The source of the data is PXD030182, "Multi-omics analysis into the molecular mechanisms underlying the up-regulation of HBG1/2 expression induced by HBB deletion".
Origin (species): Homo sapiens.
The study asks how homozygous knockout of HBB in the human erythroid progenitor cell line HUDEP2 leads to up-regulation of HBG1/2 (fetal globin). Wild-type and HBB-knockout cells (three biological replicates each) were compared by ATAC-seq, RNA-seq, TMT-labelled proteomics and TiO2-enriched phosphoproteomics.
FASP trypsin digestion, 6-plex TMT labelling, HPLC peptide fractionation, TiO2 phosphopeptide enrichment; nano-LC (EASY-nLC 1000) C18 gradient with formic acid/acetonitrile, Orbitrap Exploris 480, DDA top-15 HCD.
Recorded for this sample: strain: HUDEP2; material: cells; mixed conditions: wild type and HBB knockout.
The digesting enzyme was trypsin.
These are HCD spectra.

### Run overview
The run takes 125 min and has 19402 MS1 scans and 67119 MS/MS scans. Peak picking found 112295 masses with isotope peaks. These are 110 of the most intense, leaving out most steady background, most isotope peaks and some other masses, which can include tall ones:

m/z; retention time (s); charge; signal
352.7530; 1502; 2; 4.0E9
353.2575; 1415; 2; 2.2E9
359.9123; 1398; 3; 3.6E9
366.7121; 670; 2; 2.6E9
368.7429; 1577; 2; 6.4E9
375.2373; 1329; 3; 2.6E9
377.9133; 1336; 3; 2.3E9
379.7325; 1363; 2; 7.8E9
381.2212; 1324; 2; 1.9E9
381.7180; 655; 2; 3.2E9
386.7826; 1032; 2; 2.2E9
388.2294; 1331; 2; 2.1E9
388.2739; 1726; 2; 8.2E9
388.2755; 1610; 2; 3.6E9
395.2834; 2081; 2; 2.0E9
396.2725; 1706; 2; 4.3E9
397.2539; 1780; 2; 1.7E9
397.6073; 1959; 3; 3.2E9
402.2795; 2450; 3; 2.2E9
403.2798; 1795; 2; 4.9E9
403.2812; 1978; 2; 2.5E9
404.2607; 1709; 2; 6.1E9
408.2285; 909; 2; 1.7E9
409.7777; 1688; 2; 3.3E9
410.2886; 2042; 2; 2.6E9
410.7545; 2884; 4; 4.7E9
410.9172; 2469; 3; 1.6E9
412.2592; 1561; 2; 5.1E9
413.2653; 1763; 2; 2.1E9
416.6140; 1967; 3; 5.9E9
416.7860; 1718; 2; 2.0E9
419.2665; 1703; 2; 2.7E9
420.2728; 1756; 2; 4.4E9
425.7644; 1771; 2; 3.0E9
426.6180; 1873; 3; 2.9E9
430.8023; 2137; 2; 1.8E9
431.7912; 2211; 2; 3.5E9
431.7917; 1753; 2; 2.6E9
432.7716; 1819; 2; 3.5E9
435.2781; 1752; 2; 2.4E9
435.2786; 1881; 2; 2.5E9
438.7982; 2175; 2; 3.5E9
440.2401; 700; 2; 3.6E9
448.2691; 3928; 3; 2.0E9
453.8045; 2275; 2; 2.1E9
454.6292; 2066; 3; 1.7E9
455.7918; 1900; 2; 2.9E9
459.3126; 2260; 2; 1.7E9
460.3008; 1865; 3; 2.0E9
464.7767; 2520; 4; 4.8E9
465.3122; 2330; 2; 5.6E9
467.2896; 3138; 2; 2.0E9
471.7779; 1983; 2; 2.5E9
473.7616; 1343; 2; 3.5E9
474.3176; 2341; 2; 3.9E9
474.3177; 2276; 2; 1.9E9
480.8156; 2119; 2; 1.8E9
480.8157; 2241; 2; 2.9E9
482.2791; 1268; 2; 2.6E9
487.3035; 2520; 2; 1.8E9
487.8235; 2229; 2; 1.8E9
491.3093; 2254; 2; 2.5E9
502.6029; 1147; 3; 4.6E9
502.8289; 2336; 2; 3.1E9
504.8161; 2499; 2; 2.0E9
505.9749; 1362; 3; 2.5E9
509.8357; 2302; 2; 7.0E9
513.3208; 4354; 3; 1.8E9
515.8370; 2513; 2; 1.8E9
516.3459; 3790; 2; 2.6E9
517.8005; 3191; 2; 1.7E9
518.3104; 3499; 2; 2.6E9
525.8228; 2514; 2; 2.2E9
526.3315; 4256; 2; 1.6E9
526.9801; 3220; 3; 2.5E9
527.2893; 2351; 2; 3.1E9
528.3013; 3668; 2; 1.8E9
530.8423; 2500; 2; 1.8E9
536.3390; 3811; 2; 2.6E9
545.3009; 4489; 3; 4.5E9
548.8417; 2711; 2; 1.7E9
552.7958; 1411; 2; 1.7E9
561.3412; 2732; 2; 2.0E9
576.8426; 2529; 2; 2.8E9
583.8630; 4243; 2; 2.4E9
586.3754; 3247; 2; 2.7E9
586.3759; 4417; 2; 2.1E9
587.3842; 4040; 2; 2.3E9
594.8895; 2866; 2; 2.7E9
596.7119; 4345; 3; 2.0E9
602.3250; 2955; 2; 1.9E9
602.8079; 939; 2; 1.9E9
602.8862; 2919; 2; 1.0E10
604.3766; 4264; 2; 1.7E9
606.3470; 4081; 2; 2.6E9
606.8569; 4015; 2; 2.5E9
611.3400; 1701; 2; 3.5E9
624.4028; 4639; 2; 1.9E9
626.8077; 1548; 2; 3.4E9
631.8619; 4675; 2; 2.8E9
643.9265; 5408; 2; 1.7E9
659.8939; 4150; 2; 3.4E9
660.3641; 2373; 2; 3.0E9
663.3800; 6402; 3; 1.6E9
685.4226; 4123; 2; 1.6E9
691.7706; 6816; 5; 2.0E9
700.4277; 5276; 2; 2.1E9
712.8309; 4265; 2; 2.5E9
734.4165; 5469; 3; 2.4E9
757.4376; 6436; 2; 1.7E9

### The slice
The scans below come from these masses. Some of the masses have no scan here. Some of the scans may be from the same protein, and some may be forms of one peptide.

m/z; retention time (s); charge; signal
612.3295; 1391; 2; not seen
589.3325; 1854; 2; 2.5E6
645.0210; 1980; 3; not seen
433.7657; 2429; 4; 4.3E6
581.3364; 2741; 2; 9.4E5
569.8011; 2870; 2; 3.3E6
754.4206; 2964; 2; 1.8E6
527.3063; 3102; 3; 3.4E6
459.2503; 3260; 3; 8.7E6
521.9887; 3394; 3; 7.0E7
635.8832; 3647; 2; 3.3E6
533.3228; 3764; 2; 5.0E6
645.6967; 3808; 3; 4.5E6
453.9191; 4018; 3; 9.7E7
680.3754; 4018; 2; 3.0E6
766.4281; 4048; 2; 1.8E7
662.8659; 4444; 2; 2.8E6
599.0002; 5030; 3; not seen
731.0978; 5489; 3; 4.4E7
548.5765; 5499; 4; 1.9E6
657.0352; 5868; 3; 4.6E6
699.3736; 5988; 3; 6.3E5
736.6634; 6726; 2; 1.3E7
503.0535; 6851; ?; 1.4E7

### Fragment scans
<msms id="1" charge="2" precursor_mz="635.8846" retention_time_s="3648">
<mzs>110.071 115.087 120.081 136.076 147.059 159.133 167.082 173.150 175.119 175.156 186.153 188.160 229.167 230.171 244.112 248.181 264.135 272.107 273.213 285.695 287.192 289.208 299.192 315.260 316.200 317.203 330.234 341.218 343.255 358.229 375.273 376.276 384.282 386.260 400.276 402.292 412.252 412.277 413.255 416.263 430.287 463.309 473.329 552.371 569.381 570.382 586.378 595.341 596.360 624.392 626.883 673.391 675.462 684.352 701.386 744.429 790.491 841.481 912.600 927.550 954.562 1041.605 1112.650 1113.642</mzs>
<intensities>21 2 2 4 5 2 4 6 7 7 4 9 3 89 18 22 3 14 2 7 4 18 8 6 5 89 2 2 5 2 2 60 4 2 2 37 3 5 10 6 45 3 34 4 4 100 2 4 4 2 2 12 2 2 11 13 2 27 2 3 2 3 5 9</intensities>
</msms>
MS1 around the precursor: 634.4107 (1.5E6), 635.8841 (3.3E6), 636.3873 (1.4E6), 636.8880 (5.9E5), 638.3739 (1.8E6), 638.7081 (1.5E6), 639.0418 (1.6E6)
Fragment matches:
m/z 376.276: y_1+
m/z 473.329: y_2+
m/z 570.382: y_3+
m/z 744.429: y_4+
m/z 841.481: y_5+
m/z 954.562: y_6+
m/z 317.203: b_1+
m/z 430.287: b_2+
m/z 701.386: b_4+
m/z 552.371: y_3-H2O+
m/z 412.277: b_2-H2O+
m/z 289.208: a_1+
m/z 402.292: a_2+
m/z 673.391: a_4+
m/z 626.883: p-H2O++
m/z 244.112: internal-PC[+71.0371]-CO
m/z 272.107: internal-PC[+71.0371]
m/z 230.171: cleaved tag
Rank 1: [+229.1629]-SIPC[+71.0371]PPK[+229.1629]
P(correct): 90%

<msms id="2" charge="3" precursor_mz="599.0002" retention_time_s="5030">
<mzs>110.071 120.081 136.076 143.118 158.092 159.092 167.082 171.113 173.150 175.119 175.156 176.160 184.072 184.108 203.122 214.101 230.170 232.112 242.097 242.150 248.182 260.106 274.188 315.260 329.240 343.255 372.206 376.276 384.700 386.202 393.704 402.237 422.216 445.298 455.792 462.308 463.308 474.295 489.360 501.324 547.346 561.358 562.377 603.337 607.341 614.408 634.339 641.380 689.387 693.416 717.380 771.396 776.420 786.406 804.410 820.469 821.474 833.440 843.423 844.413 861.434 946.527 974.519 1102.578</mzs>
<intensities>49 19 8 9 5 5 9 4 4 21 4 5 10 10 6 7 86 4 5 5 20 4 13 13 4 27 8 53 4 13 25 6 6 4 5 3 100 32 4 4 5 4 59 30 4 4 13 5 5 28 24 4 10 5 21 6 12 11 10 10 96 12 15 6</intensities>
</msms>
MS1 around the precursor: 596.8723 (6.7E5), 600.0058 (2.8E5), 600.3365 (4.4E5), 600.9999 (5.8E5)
Fragment matches:
m/z 376.276: y_1+
m/z 463.308: y_2+
m/z 562.377: y_3+
m/z 693.416: y_4+
m/z 821.474: y_5+
m/z 343.255: b_1+
m/z 474.295: b_2+
m/z 603.337: b_3+
m/z 717.380: b_4+
m/z 804.410: b_5+
m/z 861.434: b_6+
m/z 974.519: b_7+
m/z 1102.578: b_8+
m/z 445.298: y_2-H2O+
m/z 402.237: y_5-H2O++
m/z 786.406: b_5-H2O+
m/z 843.423: b_6-H2O+
m/z 844.413: b_6-NH3+
m/z 315.260: a_1+
m/z 689.387: a_4+
m/z 776.420: a_5+
m/z 833.440: a_6+
m/z 946.527: a_7+
m/z 143.118: internal-GI-CO
m/z 171.113: internal-GI
m/z 232.112: internal-QM-CO
m/z 242.150: internal-IQ
m/z 260.106: internal-QM
m/z 386.202: internal-SGIQ
m/z 230.170: cleaved tag
Rank 1: [TMT6plex]-IMENSGIQMVSK[TMT6plex]
P(correct): 99%

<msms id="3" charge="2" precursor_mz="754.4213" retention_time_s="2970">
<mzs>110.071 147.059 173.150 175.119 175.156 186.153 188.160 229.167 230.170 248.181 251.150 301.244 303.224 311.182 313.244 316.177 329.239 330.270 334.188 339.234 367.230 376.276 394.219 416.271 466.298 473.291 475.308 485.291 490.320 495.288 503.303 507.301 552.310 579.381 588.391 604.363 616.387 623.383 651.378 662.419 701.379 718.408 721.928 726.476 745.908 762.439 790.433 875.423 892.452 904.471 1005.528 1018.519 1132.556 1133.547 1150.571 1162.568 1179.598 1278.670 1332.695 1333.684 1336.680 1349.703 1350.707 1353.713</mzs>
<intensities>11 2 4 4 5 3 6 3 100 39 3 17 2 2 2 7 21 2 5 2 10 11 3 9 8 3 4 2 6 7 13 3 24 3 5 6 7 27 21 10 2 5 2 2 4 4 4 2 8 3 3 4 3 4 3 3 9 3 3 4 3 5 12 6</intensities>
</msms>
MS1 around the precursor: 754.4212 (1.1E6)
Fragment matches:
m/z 376.276: y_1+
m/z 490.320: y_2+
m/z 604.363: y_3+
m/z 718.408: y_4+
m/z 892.452: y_5+
m/z 1005.528: y_6+
m/z 1179.598: y_8+
m/z 329.239: b_1+
m/z 416.271: b_2+
m/z 503.303: b_3+
m/z 616.387: b_4+
m/z 790.433: b_5+
m/z 904.471: b_6+
m/z 1018.519: b_7+
m/z 1132.556: b_8+
m/z 473.291: y_2-NH3+
m/z 701.379: y_4-NH3+
m/z 875.423: y_5-NH3+
m/z 1162.568: y_8-NH3+
m/z 485.291: b_3-H2O+
m/z 301.244: a_1+
m/z 475.308: a_3+
m/z 588.391: a_4+
m/z 762.439: a_5+
m/z 745.908: p-NH3++
m/z 230.170: cleaved tag
Rank 1: [+229.1629]-VSSLC[+71.0371]NNNK[+229.1629]
P(correct): 90%

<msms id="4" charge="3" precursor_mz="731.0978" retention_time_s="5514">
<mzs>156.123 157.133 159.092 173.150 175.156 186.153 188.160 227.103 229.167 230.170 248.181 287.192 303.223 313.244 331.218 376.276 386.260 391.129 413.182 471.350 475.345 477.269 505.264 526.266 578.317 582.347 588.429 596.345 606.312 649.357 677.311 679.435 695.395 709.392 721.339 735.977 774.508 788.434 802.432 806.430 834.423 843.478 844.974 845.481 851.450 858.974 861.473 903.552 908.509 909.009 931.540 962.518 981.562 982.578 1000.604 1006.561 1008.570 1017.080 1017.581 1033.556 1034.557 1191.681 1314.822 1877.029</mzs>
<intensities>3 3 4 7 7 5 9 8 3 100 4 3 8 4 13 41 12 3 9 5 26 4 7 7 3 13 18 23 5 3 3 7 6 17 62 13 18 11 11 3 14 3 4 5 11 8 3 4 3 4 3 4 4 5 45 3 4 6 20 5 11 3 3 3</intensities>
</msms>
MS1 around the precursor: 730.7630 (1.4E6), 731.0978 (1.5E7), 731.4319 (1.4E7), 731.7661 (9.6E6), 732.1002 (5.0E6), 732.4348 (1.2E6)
Fragment matches:
m/z 376.276: y_1+
m/z 475.345: y_2+
m/z 588.429: y_3+
m/z 774.508: y_4+
m/z 903.552: y_5+
m/z 1000.604: y_6+
m/z 679.435: y_7++
m/z 735.977: y_8++
m/z 331.218: b_1+
m/z 505.264: b_2+
m/z 606.312: b_3+
m/z 721.339: b_4+
m/z 834.423: b_5+
m/z 1191.681: b_6+
m/z 596.345: b_6++
m/z 709.392: b_8++
m/z 802.432: b_9++
m/z 858.974: b_10++
m/z 908.509: b_11++
m/z 303.223: a_1+
m/z 477.269: a_2+
m/z 578.317: a_3+
m/z 806.430: a_5+
m/z 227.103: internal-PE
m/z 391.129: internal-C[+71.0371]TD
m/z 413.182: internal-PEW
m/z 471.350: internal-IK[+229.1629]
m/z 526.266: internal-PEWL
m/z 159.092: immonium W
m/z 230.170: cleaved tag
m/z 909.009: b_11++ isotope
Rank 1: [+229.1629]-TC[+71.0371]TDIK[+229.1629]PEWLVK[+229.1629]
P(correct): 90%

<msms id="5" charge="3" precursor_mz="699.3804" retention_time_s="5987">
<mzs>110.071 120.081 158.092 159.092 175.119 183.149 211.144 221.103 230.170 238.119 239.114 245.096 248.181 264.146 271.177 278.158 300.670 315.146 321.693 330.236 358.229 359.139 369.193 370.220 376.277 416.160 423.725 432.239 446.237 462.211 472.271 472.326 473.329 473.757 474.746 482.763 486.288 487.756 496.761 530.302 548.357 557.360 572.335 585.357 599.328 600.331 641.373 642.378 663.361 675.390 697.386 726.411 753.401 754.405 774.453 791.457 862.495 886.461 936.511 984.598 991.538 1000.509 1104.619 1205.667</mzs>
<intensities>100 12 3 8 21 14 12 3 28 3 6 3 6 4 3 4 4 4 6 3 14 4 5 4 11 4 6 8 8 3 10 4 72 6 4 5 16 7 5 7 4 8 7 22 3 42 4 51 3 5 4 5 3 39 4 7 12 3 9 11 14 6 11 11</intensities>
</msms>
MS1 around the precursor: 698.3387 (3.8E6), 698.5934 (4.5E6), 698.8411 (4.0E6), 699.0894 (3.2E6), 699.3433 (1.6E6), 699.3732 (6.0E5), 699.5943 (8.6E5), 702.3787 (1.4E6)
Fragment matches:
m/z 175.119: y_1+
m/z 548.357: y_4+
m/z 791.457: y_6+
m/z 862.495: y_7+
m/z 991.538: y_8+
m/z 1104.619: y_9+
m/z 1205.667: y_10+
m/z 358.229: b_1+
m/z 486.288: b_2+
m/z 600.331: b_3+
m/z 697.386: b_4+
m/z 754.405: b_5+
m/z 446.237: b_6++
m/z 496.761: b_7++
m/z 158.092: y_1-NH3+
m/z 271.177: y_2-NH3+
m/z 663.361: y_11-NH3++
m/z 487.756: b_7-H2O++
m/z 330.236: a_1+
m/z 572.335: a_3+
m/z 726.411: a_5+
m/z 221.103: internal-HT-H2O
m/z 239.114: internal-HT
m/z 315.146: internal-AGW
m/z 462.211: internal-AGWF
m/z 110.071: immonium H
m/z 120.081: immonium F
m/z 159.092: immonium W
m/z 230.170: cleaved tag
Rank 1: [TMT6plex]-QQNPGHTLEAGWFLLR
P(correct): 99%

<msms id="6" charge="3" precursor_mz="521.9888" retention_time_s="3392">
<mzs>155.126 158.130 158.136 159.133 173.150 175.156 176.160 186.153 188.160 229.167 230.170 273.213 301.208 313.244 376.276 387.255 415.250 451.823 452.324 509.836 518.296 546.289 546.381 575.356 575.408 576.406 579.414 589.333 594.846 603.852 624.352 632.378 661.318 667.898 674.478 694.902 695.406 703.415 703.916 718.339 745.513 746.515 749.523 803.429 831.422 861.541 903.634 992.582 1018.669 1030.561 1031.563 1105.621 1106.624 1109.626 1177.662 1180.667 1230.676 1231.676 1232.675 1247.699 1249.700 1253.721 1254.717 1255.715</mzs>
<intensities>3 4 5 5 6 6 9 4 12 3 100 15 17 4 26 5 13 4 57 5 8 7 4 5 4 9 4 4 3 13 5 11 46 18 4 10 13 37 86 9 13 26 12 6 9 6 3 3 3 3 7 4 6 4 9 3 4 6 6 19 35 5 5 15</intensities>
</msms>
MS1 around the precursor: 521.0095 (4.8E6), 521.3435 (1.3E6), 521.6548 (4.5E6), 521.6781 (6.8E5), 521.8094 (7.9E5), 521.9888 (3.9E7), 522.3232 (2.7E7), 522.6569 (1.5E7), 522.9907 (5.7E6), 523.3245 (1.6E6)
Fragment matches:
m/z 376.276: y_1+
m/z 903.634: y_4+
m/z 452.324: y_4++
m/z 1018.669: y_5+
m/z 509.836: y_5++
m/z 575.356: y_6++
m/z 632.378: y_7++
m/z 301.208: b_1+
m/z 415.250: b_2+
m/z 546.289: b_3+
m/z 661.318: b_4+
m/z 718.339: b_5+
m/z 831.422: b_6+
m/z 594.846: b_7++
m/z 273.213: a_1+
m/z 387.255: a_2+
m/z 518.296: a_3+
m/z 803.429: a_6+
m/z 230.170: cleaved tag
Rank 1: [TMT6plex]-ANMDGLK[TMT6plex]K[TMT6plex]
P(correct): 99%

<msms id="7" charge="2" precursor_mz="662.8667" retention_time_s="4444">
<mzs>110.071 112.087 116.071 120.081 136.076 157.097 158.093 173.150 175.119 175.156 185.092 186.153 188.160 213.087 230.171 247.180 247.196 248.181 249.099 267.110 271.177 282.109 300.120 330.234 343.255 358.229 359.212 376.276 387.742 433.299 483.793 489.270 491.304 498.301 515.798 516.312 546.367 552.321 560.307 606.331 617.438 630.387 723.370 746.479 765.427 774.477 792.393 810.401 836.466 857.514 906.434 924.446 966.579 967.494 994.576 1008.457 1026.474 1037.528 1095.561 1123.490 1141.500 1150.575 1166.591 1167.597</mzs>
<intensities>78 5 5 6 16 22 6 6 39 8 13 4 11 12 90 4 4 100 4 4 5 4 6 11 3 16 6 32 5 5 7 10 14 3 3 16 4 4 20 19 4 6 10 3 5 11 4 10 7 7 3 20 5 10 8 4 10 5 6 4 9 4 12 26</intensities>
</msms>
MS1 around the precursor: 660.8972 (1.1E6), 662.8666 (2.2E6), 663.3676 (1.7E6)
Fragment matches:
m/z 175.119: y_1+
m/z 765.427: y_6+
m/z 836.466: y_7+
m/z 358.229: b_1+
m/z 489.270: b_2+
m/z 560.307: b_3+
m/z 723.370: b_4+
m/z 810.401: b_5+
m/z 924.446: b_6+
m/z 1037.528: b_7+
m/z 158.093: y_1-NH3+
m/z 271.177: y_2-NH3+
m/z 498.301: y_4-NH3+
m/z 792.393: b_5-H2O+
m/z 906.434: b_6-H2O+
m/z 330.234: a_1+
m/z 112.087: immonium R-NH3
m/z 136.076: immonium Y
m/z 230.171: cleaved tag
Rank 1: [TMT6plex]-QMAYSNLLR
P(correct): 99%

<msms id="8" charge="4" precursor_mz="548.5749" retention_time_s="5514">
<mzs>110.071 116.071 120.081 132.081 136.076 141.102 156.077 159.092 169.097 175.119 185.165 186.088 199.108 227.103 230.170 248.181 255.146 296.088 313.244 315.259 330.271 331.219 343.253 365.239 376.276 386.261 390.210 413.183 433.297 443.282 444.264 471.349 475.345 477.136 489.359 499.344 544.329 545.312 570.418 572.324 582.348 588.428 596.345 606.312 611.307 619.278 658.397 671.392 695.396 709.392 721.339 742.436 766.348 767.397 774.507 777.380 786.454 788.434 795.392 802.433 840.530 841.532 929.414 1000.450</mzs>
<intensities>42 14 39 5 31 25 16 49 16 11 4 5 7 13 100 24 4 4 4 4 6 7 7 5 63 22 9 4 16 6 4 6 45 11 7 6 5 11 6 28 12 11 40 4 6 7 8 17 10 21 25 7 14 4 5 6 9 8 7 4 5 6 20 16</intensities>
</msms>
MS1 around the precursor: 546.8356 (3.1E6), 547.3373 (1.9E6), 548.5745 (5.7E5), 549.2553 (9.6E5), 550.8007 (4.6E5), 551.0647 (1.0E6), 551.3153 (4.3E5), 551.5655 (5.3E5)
Same neutral mass as scan 4, in a different charge state and at about the same time. Shared peaks include that scan's b_4+, b_6++, b_8++, b_9++, y_1+, y_2+, y_3+ and y_4+.
Fragment matches:
m/z 376.276: y_1+
m/z 475.345: y_2+
m/z 588.428: y_3+
m/z 774.507: y_4+
m/z 331.219: b_1+
m/z 606.312: b_3+
m/z 721.339: b_4+
m/z 596.345: b_6++
m/z 709.392: b_8++
m/z 802.433: b_9++
m/z 570.418: y_3-H2O+
m/z 413.183: internal-PEW
m/z 159.092: immonium W
m/z 230.170: cleaved tag
Rank 1: [+229.1629]-TC[+71.0371]TDIK[+229.1629]PEWLVK[+229.1629]
P(correct): 90%

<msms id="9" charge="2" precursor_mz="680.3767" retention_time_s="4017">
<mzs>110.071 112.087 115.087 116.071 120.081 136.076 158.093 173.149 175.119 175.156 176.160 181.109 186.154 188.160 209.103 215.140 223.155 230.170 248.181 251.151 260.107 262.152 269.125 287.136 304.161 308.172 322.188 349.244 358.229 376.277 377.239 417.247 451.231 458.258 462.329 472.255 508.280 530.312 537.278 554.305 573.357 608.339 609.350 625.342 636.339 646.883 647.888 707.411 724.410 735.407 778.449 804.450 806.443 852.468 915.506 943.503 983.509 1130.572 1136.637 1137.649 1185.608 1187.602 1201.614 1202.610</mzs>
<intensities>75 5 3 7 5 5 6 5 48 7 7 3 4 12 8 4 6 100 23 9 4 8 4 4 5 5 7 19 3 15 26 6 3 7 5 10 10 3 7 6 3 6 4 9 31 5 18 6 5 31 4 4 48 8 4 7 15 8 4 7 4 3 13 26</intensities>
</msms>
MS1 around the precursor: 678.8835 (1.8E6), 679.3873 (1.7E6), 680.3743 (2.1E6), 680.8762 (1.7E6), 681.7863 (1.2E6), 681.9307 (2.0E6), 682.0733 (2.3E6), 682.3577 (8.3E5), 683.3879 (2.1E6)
Fragment matches:
m/z 175.119: y_1+
m/z 304.161: y_2+
m/z 417.247: y_3+
m/z 554.305: y_4+
m/z 625.342: y_5+
m/z 724.410: y_6+
m/z 852.468: y_7+
m/z 983.509: y_8+
m/z 377.239: b_1+
m/z 508.280: b_2+
m/z 636.339: b_3+
m/z 735.407: b_4+
m/z 806.443: b_5+
m/z 943.503: b_6+
m/z 472.255: b_6++
m/z 158.093: y_1-NH3+
m/z 287.136: y_2-NH3+
m/z 537.278: y_4-NH3+
m/z 349.244: a_1+
m/z 608.339: a_3+
m/z 707.411: a_4+
m/z 778.449: a_5+
m/z 915.506: a_6+
m/z 181.109: internal-AH-CO
m/z 209.103: internal-AH
m/z 223.155: internal-HL-CO
m/z 251.151: internal-HL
m/z 260.107: internal-MQ
m/z 308.172: internal-VAH
m/z 322.188: internal-AHL
m/z 451.231: internal-AHLE
m/z 110.071: immonium H
m/z 112.087: immonium R-NH3
m/z 120.081: immonium F
m/z 230.170: cleaved tag
Rank 1: [TMT6plex]-FMQVAHLER
P(correct): 99%

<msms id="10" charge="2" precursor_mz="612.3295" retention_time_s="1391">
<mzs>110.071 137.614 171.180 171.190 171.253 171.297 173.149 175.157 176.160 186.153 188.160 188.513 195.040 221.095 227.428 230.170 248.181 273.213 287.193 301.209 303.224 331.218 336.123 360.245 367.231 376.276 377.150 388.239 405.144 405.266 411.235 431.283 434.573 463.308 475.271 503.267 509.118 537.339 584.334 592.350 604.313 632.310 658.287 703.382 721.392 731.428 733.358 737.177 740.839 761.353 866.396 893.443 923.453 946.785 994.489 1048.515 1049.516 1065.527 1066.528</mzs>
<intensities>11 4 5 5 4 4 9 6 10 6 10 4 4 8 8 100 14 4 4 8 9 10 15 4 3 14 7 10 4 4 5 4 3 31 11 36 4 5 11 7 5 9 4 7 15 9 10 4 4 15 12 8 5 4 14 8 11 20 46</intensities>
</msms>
Fragment matches:
m/z 376.276: y_1+
m/z 463.308: y_2+
m/z 592.350: y_3+
m/z 721.392: y_4+
m/z 893.443: y_6+
m/z 331.218: b_1+
m/z 388.239: b_2+
m/z 503.267: b_3+
m/z 632.310: b_4+
m/z 761.353: b_5+
m/z 703.382: y_4-H2O+
m/z 303.224: a_1+
m/z 360.245: a_2+
m/z 475.271: a_3+
m/z 604.313: a_4+
m/z 733.358: a_5+
m/z 230.170: cleaved tag
Rank 1: [TMT6plex]-TGDEESK[TMT6plex]
P(correct): 99%

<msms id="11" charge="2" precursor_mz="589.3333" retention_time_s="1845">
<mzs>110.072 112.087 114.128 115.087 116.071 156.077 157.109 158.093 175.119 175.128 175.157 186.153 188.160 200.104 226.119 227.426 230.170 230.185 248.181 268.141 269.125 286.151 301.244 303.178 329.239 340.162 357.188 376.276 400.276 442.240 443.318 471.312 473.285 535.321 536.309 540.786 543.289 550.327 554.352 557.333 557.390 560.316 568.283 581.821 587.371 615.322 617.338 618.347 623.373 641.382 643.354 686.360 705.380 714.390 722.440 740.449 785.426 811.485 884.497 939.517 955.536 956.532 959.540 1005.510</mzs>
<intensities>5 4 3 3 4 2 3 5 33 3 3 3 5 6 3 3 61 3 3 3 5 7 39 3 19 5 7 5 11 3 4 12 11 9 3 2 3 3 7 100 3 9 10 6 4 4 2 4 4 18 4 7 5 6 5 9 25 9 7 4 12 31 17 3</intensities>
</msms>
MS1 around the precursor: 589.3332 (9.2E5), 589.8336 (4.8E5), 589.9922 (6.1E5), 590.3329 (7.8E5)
Fragment matches:
m/z 175.119: y_1+
m/z 303.178: y_2+
m/z 473.285: y_4+
m/z 560.316: y_5+
m/z 329.239: b_1+
m/z 400.276: b_2+
m/z 471.312: b_3+
m/z 618.347: b_4+
m/z 705.380: b_5+
m/z 157.109: y_1-H2O+
m/z 158.093: y_1-NH3+
m/z 286.151: y_2-NH3+
m/z 357.188: y_3-NH3+
m/z 543.289: y_5-NH3+
m/z 643.354: y_6-CH4SO+
m/z 714.390: y_7-CH4SO+
m/z 785.426: y_8-CH4SO+
m/z 554.352: b_4-CH4SO+
m/z 641.382: b_5-CH4SO+
m/z 740.449: b_6-CH4SO+
m/z 811.485: b_7-CH4SO+
m/z 301.244: a_1+
m/z 443.318: a_3+
m/z 557.333: p-CH4SO++
m/z 112.087: immonium R-NH3
m/z 230.170: cleaved tag
Rank 1: [TMT6plex]-VAAM[Oxidation]SVAQR
P(correct): 99%

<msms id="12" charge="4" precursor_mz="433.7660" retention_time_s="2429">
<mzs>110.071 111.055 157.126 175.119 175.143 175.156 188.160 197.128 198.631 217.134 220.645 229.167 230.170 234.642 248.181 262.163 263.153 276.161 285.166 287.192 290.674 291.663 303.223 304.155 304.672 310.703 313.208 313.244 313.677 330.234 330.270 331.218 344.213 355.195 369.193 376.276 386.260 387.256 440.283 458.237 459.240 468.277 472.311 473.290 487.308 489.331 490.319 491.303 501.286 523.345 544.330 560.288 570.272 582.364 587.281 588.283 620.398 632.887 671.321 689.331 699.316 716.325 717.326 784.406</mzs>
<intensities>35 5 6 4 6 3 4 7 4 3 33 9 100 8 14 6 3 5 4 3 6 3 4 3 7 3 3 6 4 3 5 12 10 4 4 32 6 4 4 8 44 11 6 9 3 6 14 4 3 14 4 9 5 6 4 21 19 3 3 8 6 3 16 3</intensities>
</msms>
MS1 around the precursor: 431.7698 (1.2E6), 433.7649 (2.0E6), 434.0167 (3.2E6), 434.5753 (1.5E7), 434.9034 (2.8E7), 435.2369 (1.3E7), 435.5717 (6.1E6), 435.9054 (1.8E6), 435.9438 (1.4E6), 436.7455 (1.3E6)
Fragment matches:
m/z 376.276: y_1+
m/z 523.345: y_2+
m/z 620.398: y_3+
m/z 310.703: y_3++
m/z 489.331: y_4++
m/z 582.364: y_6++
m/z 632.887: y_7++
m/z 331.218: b_1+
m/z 468.277: b_2+
m/z 234.642: b_2++
m/z 285.166: b_3++
m/z 313.677: b_4++
m/z 276.161: b_3-H2O++
m/z 304.672: b_4-H2O++
m/z 369.193: b_5-H2O++
m/z 303.223: a_1+
m/z 440.283: a_2+
m/z 544.330: internal-GEK[TMT6plex]
m/z 110.071: immonium H
m/z 230.170: cleaved tag
Rank 1: [TMT6plex]-THTGEK[TMT6plex]PFK[TMT6plex]
P(correct): 99%

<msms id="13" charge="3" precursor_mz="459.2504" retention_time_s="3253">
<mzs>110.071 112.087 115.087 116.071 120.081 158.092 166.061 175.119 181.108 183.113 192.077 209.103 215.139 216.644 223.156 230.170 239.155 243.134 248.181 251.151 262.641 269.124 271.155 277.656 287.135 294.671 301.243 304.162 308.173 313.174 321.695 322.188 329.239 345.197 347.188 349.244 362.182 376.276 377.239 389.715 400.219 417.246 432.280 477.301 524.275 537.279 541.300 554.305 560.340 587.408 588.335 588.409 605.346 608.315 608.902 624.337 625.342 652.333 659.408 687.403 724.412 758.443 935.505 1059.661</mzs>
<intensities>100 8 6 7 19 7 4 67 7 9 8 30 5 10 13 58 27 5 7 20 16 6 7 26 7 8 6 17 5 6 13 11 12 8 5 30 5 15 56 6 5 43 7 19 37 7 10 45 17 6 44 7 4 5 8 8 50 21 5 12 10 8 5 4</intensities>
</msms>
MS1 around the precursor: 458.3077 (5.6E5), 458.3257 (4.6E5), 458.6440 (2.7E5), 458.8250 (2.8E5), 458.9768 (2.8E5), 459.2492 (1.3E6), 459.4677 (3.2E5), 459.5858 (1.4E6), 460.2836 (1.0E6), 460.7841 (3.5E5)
Against scan 9, the neutral mass is about 15.99 Da heavier. The peaks in common include that scan's b_1+, y_1+, y_2+, y_3+, y_4+, y_5+ and y_6+. Shifted by that mass: that scan's b_2+ to 524.275, b_3+ to 652.333.
Fragment matches:
m/z 175.119: y_1+
m/z 304.162: y_2+
m/z 417.246: y_3+
m/z 554.305: y_4+
m/z 277.656: y_4++
m/z 625.342: y_5+
m/z 313.174: y_5++
m/z 724.412: y_6+
m/z 377.239: b_1+
m/z 524.275: b_2+
m/z 652.333: b_3+
m/z 158.092: y_1-NH3+
m/z 287.135: y_2-NH3+
m/z 400.219: y_3-NH3+
m/z 537.279: y_4-NH3+
m/z 608.315: y_5-NH3+
m/z 935.505: y_8-CH4SO+
m/z 588.335: b_3-CH4SO+
m/z 687.403: b_4-CH4SO+
m/z 758.443: b_5-CH4SO+
m/z 349.244: a_1+
m/z 624.337: a_3+
m/z 181.108: internal-AH-CO
m/z 209.103: internal-AH
m/z 215.139: internal-LE-CO
m/z 223.156: internal-HL-CO
m/z 243.134: internal-LE
m/z 251.151: internal-HL
m/z 308.173: internal-VAH
m/z 322.188: internal-AHL
m/z 110.071: immonium H
m/z 112.087: immonium R-NH3
m/z 120.081: immonium F
m/z 230.170: cleaved tag
Rank 1: [TMT6plex]-FM[Oxidation]QVAHLER
P(correct): 99%

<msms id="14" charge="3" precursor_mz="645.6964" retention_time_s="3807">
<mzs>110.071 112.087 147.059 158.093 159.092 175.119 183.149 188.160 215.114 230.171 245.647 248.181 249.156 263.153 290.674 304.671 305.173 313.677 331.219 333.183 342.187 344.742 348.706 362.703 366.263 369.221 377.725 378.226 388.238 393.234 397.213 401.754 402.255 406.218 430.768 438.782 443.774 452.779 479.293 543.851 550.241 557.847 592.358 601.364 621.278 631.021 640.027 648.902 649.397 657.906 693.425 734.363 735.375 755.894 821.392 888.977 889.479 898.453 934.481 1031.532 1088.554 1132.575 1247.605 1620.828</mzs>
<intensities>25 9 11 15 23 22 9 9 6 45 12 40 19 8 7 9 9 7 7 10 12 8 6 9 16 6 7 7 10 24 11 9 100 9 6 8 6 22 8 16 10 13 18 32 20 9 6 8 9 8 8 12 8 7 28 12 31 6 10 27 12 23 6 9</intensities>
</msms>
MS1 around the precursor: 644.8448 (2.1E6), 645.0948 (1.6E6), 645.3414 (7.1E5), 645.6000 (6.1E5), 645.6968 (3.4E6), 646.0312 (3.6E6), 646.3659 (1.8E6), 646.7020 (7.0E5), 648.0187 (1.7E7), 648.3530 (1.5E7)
Fragment matches:
m/z 175.119: y_1+
m/z 550.241: y_5+
m/z 621.278: y_6+
m/z 734.363: y_7+
m/z 821.392: y_8+
m/z 934.481: y_9+
m/z 1031.532: y_10+
m/z 1132.575: y_11+
m/z 1247.605: y_12+
m/z 331.219: b_1+
m/z 344.742: b_2++
m/z 402.255: b_3++
m/z 452.779: b_4++
m/z 557.847: b_6++
m/z 601.364: b_7++
m/z 657.906: b_8++
m/z 693.425: b_9++
m/z 158.093: y_1-NH3+
m/z 215.114: y_2-NH3+
m/z 443.774: b_4-H2O++
m/z 592.358: b_7-H2O++
m/z 648.902: b_8-H2O++
m/z 649.397: b_8-NH3++
m/z 640.027: p-NH3+++
m/z 112.087: immonium R-NH3
m/z 230.171: cleaved tag
Rank 1: [+229.1629]-TK[+229.1629]DTPLSLAC[+71.0371]SGGR
P(correct): 90%

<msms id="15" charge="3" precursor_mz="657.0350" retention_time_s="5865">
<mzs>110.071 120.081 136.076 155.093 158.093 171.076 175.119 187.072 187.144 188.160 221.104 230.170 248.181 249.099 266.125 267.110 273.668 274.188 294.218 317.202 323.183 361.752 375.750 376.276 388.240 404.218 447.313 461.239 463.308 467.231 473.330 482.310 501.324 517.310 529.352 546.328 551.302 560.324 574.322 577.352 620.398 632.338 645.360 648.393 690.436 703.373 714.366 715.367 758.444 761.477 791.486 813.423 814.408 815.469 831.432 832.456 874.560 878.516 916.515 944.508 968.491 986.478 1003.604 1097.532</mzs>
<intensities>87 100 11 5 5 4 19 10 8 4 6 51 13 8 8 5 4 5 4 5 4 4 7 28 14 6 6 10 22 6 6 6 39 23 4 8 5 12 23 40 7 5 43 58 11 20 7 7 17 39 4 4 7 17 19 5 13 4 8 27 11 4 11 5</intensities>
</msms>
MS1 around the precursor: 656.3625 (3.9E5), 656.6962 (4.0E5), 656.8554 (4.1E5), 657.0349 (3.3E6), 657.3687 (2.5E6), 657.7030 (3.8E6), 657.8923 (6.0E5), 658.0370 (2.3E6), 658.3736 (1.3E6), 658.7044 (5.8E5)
Fragment matches:
m/z 376.276: y_1+
m/z 463.308: y_2+
m/z 577.352: y_3+
m/z 690.436: y_4+
m/z 791.486: y_5+
m/z 878.516: y_6+
m/z 404.218: b_1+
m/z 461.239: b_2+
m/z 574.322: b_3+
m/z 645.360: b_4+
m/z 758.444: b_5+
m/z 815.469: b_6+
m/z 944.508: b_7+
m/z 560.324: y_3-NH3+
m/z 546.328: a_3+
m/z 916.515: a_7+
m/z 120.081: immonium F
m/z 230.170: cleaved tag
Rank 1: [+229.1629]-C[+71.0371]GIALGEFSTLNSK[+229.1629]
P(correct): 90%

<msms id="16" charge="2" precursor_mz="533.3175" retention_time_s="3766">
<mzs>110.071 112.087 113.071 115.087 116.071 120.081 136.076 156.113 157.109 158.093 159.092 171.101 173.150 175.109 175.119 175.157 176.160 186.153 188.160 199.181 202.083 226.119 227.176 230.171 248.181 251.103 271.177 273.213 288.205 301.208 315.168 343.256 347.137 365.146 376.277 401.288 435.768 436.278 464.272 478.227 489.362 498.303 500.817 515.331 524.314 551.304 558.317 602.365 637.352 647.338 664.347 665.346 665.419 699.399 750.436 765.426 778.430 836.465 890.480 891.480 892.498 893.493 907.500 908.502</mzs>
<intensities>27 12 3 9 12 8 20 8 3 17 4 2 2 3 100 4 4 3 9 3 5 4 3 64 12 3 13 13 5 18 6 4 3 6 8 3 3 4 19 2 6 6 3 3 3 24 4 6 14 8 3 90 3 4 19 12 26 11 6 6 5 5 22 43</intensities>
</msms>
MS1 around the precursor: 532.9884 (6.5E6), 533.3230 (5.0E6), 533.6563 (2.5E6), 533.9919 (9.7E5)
Compared with scan 7, this peptide measures about 259.10 Da lighter. Shared peaks include that scan's y_1+ and y_6+. Shifted by that mass: that scan's b_3+ to 301.208 (b_1+ here), b_4+ to 464.272 (b_2+ here), b_5+ to 551.304 (b_3+ here), b_6+ to 665.346 (b_4+ here), b_7+ to 778.430 (b_5+ here).
Fragment matches:
m/z 175.119: y_1+
m/z 288.205: y_2+
m/z 401.288: y_3+
m/z 515.331: y_4+
m/z 602.365: y_5+
m/z 765.426: y_6+
m/z 301.208: b_1+
m/z 464.272: b_2+
m/z 551.304: b_3+
m/z 665.346: b_4+
m/z 778.430: b_5+
m/z 157.109: y_1-H2O+
m/z 158.093: y_1-NH3+
m/z 271.177: y_2-NH3+
m/z 498.303: y_4-NH3+
m/z 647.338: b_4-H2O+
m/z 273.213: a_1+
m/z 436.278: a_2+
m/z 637.352: a_4+
m/z 750.436: a_5+
m/z 524.314: p-H2O++
m/z 199.181: internal-LL-CO
m/z 202.083: internal-SN
m/z 227.176: internal-LL
m/z 251.103: internal-YS
m/z 315.168: internal-SNL
m/z 347.137: internal-YSN-H2O
m/z 365.146: internal-YSN
m/z 478.227: internal-YSNL
m/z 112.087: immonium R-NH3
m/z 136.076: immonium Y
m/z 230.171: cleaved tag
Rank 1: [TMT6plex]-AYSNLLR
P(correct): 99%

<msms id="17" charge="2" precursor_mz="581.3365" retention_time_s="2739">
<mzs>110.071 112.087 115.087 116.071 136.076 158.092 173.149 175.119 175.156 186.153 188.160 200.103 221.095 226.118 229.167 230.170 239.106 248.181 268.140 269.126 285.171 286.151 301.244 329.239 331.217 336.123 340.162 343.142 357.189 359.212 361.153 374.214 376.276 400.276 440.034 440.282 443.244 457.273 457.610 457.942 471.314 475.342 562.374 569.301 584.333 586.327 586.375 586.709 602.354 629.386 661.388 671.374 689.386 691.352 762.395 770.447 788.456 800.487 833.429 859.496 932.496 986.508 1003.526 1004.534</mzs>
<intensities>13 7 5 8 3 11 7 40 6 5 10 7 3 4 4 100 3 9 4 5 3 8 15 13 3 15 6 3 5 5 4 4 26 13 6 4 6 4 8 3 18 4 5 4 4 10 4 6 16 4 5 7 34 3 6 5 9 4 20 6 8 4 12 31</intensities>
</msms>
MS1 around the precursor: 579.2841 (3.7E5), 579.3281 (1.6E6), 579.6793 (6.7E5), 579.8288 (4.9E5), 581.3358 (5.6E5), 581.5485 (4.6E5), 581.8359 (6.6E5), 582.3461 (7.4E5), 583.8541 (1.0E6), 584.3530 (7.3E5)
Compared with scan 11, this peptide measures about 15.99 Da lighter. Recurring here: scan 11's b_1+, b_2+, b_3+ and y_1+. Shifted by that mass: that scan's b_4+ to 602.354, b_5+ to 689.386.
Fragment matches:
m/z 175.119: y_1+
m/z 374.214: y_3+
m/z 691.352: y_6+
m/z 762.395: y_7+
m/z 833.429: y_8+
m/z 329.239: b_1+
m/z 400.276: b_2+
m/z 471.314: b_3+
m/z 602.354: b_4+
m/z 689.386: b_5+
m/z 788.456: b_6+
m/z 859.496: b_7+
m/z 158.092: y_1-NH3+
m/z 286.151: y_2-NH3+
m/z 357.189: y_3-NH3+
m/z 671.374: b_5-H2O+
m/z 770.447: b_6-H2O+
m/z 301.244: a_1+
m/z 661.388: a_5+
m/z 361.153: internal-AAMS
m/z 112.087: immonium R-NH3
m/z 230.170: cleaved tag
Rank 1: [TMT6plex]-VAAMSVAQR
P(correct): 99%

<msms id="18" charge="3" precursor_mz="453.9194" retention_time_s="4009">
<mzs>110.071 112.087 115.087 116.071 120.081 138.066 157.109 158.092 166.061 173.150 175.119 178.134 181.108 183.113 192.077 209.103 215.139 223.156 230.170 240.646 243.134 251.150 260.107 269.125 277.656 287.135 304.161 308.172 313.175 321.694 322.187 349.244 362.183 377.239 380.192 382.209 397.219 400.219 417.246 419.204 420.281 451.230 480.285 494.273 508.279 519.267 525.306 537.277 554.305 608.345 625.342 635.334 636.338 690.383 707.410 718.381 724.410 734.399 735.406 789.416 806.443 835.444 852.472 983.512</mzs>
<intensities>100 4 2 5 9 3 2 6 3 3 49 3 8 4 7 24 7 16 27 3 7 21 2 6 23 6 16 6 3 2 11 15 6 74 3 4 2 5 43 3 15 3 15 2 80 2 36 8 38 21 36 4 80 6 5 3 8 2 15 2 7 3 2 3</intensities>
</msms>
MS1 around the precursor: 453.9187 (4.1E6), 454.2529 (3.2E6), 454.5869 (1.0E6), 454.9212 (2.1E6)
Same neutral mass as scan 9, at another charge and at about the same time. The peaks in common include that scan's y_1+, y_2+, y_3+, y_4+, y_5+, y_6+, y_7+ and y_8+.
Fragment matches:
m/z 175.119: y_1+
m/z 304.161: y_2+
m/z 417.246: y_3+
m/z 554.305: y_4+
m/z 277.656: y_4++
m/z 625.342: y_5+
m/z 313.175: y_5++
m/z 724.410: y_6+
m/z 852.472: y_7+
m/z 983.512: y_8+
m/z 377.239: b_1+
m/z 508.279: b_2+
m/z 636.338: b_3+
m/z 735.406: b_4+
m/z 806.443: b_5+
m/z 157.109: y_1-H2O+
m/z 158.092: y_1-NH3+
m/z 287.135: y_2-NH3+
m/z 400.219: y_3-NH3+
m/z 537.277: y_4-NH3+
m/z 835.444: y_7-NH3+
m/z 718.381: b_4-NH3+
m/z 789.416: b_5-NH3+
m/z 349.244: a_1+
m/z 480.285: a_2+
m/z 608.345: a_3+
m/z 707.410: a_4+
m/z 181.108: internal-AH-CO
m/z 209.103: internal-AH
m/z 215.139: internal-LE-CO
m/z 223.156: internal-HL-CO
m/z 243.134: internal-LE
m/z 251.150: internal-HL
m/z 260.107: internal-MQ
m/z 308.172: internal-VAH
m/z 322.187: internal-AHL
m/z 362.183: internal-HLE-H2O
m/z 380.192: internal-HLE
m/z 451.230: internal-AHLE
m/z 110.071: immonium H
m/z 112.087: immonium R-NH3
m/z 120.081: immonium F
m/z 230.170: cleaved tag
Rank 1: [TMT6plex]-FMQVAHLER
P(correct): 99%

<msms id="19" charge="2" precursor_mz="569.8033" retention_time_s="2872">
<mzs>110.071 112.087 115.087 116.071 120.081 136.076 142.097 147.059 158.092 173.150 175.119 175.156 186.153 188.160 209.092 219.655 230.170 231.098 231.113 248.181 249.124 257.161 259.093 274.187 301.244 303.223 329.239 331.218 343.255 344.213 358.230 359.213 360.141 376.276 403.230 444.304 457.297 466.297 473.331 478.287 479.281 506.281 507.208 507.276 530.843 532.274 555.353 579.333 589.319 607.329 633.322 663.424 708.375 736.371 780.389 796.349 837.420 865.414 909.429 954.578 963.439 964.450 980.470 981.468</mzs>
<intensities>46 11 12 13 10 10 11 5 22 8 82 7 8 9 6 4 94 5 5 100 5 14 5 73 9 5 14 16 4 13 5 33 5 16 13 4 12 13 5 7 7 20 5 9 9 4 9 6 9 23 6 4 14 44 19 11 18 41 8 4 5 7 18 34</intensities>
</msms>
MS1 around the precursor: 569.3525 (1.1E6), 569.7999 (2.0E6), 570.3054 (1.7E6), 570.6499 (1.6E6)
Fragment matches:
m/z 175.119: y_1+
m/z 274.187: y_2+
m/z 403.230: y_3+
m/z 532.274: y_4+
m/z 633.322: y_5+
m/z 780.389: y_6+
m/z 359.213: b_1+
m/z 506.281: b_2+
m/z 607.329: b_3+
m/z 736.371: b_4+
m/z 865.414: b_5+
m/z 158.092: y_1-NH3+
m/z 257.161: y_2-NH3+
m/z 589.319: b_3-H2O+
m/z 331.218: a_1+
m/z 478.287: a_2+
m/z 579.333: a_3+
m/z 708.375: a_4+
m/z 837.420: a_5+
m/z 231.098: internal-TE
m/z 231.113: internal-FT-H2O
m/z 249.124: internal-FT
m/z 259.093: internal-EE
m/z 360.141: internal-TEE
m/z 507.208: internal-FTEE
m/z 112.087: immonium R-NH3
m/z 120.081: immonium F
m/z 230.170: cleaved tag
Rank 1: [TMT6plex]-EFTEEVR
P(correct): 99%

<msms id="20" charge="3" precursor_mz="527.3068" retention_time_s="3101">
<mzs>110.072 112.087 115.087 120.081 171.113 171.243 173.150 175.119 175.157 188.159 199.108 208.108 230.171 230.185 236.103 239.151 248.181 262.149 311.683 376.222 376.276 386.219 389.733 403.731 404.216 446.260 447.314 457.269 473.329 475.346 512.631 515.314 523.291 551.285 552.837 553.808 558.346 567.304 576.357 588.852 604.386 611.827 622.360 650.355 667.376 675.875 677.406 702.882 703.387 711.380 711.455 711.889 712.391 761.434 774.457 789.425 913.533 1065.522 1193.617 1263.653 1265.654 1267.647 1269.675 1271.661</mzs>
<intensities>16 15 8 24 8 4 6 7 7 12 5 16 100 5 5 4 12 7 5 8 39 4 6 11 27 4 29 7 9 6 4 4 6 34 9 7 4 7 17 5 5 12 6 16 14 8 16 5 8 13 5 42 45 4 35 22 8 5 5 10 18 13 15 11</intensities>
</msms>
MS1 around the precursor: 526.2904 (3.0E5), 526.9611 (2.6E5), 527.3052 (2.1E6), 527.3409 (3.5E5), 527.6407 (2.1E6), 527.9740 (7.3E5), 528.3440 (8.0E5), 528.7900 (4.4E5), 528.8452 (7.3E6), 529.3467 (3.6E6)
Fragment matches:
m/z 376.276: y_1+
m/z 447.314: y_2+
m/z 576.357: y_3+
m/z 677.406: y_4+
m/z 774.457: y_5+
m/z 515.314: y_7++
m/z 588.852: y_8++
m/z 404.216: b_1+
m/z 551.285: b_2+
m/z 650.355: b_3+
m/z 403.731: b_4++
m/z 567.304: b_7++
m/z 558.346: y_3-H2O+
m/z 913.533: y_6-NH3+
m/z 457.269: y_6-NH3++
m/z 789.425: b_4-NH3+
m/z 376.222: a_1+
m/z 523.291: a_2+
m/z 622.360: a_3+
m/z 112.087: immonium R-NH3
m/z 120.081: immonium F
m/z 230.171: cleaved tag
Rank 1: [+229.1629]-C[+71.0371]FVRPTEAK[+229.1629]
P(correct): 90%

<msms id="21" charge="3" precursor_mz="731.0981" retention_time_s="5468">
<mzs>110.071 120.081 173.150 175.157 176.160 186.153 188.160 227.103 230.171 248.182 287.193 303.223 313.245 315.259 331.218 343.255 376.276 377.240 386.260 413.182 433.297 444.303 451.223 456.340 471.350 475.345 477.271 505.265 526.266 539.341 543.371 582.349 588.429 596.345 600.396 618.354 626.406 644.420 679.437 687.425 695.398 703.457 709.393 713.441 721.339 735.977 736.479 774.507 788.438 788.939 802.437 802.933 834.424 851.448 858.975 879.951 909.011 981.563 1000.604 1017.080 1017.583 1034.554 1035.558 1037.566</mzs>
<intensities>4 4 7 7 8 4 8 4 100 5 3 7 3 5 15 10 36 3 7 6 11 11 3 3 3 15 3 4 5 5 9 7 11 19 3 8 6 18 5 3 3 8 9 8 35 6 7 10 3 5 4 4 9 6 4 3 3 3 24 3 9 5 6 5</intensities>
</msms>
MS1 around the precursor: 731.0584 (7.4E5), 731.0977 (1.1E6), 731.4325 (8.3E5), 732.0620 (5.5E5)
Same precursor as scan 4. The peaks in common include scan 4's b_10++, y_1+, y_2+, y_3+, y_4+, y_6+, y_7++ and y_8++.
Fragment matches:
m/z 376.276: y_1+
m/z 475.345: y_2+
m/z 588.429: y_3+
m/z 774.507: y_4+
m/z 1000.604: y_6+
m/z 679.437: y_7++
m/z 735.977: y_8++
m/z 331.218: b_1+
m/z 505.265: b_2+
m/z 721.339: b_4+
m/z 834.424: b_5+
m/z 596.345: b_6++
m/z 709.393: b_8++
m/z 802.437: b_9++
m/z 858.975: b_10++
m/z 303.223: a_1+
m/z 477.271: a_2+
m/z 413.182: internal-PEW
m/z 526.266: internal-PEWL
m/z 687.425: internal-TDIK[+229.1629]
m/z 230.171: cleaved tag
m/z 736.479: y_8++ isotope
m/z 802.933: b_9++ isotope
Rank 1: [+229.1629]-TC[+71.0371]TDIK[+229.1629]PEWLVK[+229.1629]
P(correct): 90%

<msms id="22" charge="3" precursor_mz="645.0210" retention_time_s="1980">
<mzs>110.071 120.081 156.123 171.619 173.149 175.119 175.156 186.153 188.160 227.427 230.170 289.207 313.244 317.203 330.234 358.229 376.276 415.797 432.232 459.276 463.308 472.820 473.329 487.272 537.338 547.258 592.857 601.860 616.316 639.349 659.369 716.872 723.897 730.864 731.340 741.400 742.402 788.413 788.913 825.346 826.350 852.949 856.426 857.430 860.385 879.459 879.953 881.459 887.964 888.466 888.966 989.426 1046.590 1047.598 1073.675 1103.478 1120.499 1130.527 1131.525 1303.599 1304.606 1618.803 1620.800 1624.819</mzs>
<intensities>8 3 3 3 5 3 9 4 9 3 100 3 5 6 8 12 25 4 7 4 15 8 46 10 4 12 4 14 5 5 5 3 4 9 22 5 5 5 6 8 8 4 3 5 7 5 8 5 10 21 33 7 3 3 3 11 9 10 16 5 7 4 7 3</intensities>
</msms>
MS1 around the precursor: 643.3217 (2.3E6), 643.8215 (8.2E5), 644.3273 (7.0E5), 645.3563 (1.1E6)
Fragment matches:
m/z 376.276: y_1+
m/z 473.329: y_2+
m/z 415.797: y_3++
m/z 472.820: y_4++
m/z 1073.675: y_5+
m/z 537.338: y_5++
m/z 601.860: y_6++
m/z 659.369: y_7++
m/z 723.897: y_8++
m/z 788.413: y_9++
m/z 358.229: b_1+
m/z 487.272: b_2+
m/z 616.316: b_3+
m/z 731.340: b_4+
m/z 860.385: b_5+
m/z 989.426: b_6+
m/z 1103.478: b_7+
m/z 730.864: b_8++
m/z 592.857: y_6-H2O++
m/z 330.234: a_1+
m/z 459.276: a_2+
m/z 639.349: p-NH3+++
m/z 230.170: cleaved tag
m/z 788.913: y_9++ isotope
Rank 1: [TMT6plex]-QEEDEENK[TMT6plex]PK[TMT6plex]
P(correct): 99%
Apparently also in the isolation window: [TMT6plex]-SDDYDSK[TMT6plex] [z=2] - b_2+ 432.232, y_2+ 463.308, b_3+ 547.258, y_4+ 741.400, b_5+ 825.346, y_5+ 856.426

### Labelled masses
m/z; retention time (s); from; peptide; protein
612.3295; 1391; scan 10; [TMT6plex]-TGDEESK[TMT6plex]; ATAD5
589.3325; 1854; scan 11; [TMT6plex]-VAAM[Oxidation]SVAQR; DHX15
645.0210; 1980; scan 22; [TMT6plex]-QEEDEENK[TMT6plex]PK[TMT6plex]; ANKHD1
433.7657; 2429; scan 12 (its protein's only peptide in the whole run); [TMT6plex]-THTGEK[TMT6plex]PFK[TMT6plex]; ZNF7 (or a close relative) (rests on one peptide)
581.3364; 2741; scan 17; [TMT6plex]-VAAMSVAQR; DHX15
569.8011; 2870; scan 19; [TMT6plex]-EFTEEVR; ATAD5
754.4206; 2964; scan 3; [+229.1629]-VSSLC[+71.0371]NNNK[+229.1629]; ATAD5
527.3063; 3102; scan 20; [+229.1629]-C[+71.0371]FVRPTEAK[+229.1629]; DHX15
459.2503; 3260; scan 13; [TMT6plex]-FM[Oxidation]QVAHLER; DHX15
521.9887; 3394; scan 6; [TMT6plex]-ANMDGLK[TMT6plex]K[TMT6plex]; SRP14
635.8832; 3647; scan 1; [+229.1629]-SIPC[+71.0371]PPK[+229.1629]; ATAD5
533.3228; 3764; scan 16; [TMT6plex]-AYSNLLR; SRP14 (or a close relative)
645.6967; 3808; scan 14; [+229.1629]-TK[+229.1629]DTPLSLAC[+71.0371]SGGR; ANKHD1 (or a close relative)
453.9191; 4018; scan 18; [TMT6plex]-FMQVAHLER; DHX15
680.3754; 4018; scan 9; [TMT6plex]-FMQVAHLER; DHX15
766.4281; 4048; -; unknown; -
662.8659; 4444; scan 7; [TMT6plex]-QMAYSNLLR; SRP14
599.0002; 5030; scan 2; [TMT6plex]-IMENSGIQMVSK[TMT6plex]; ATAD5
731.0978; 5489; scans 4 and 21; [+229.1629]-TC[+71.0371]TDIK[+229.1629]PEWLVK[+229.1629]; DHX15
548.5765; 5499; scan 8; [+229.1629]-TC[+71.0371]TDIK[+229.1629]PEWLVK[+229.1629]; DHX15
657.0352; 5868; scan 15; [+229.1629]-C[+71.0371]GIALGEFSTLNSK[+229.1629]; ATAD5
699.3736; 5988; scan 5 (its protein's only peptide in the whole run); [TMT6plex]-QQNPGHTLEAGWFLLR; RENBP (rests on one peptide)
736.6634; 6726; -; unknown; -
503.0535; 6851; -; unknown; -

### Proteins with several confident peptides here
- Scans 1, 2, 3, 10, 15 and 19: 6 peptides of ATPase family AAA domain-containing protein 5 (ATAD5, Q96QE3). These scans cover residues 446-457, 552-560, 909-922, 938-944, 1606-1612 and 1625-1631 of its 1844 residues.
- Scans 4, 8, 9, 11, 13, 17, 18, 20 and 21: 4 peptides of ATP-dependent RNA helicase DHX15 (DHX15, O43143). These scans cover residues 196-204, 599-607, 698-706 and 749-760 of its 795 residues.
- Scans 6, 7 and 16: 3 peptides of Signal recognition particle 14 kDa protein (SRP14, P37108). These scans cover residues 80-96 of its 136 residues. 1 of the peptides could also come from a close relative.
- Scans 14 and 22: 2 peptides of Ankyrin repeat and KH domain-containing protein 1 (ANKHD1, Q8IWZ3). These scans cover residues 1121-1134 and 1471-1480 of its 2542 residues. 1 of the peptides could also come from a close relative.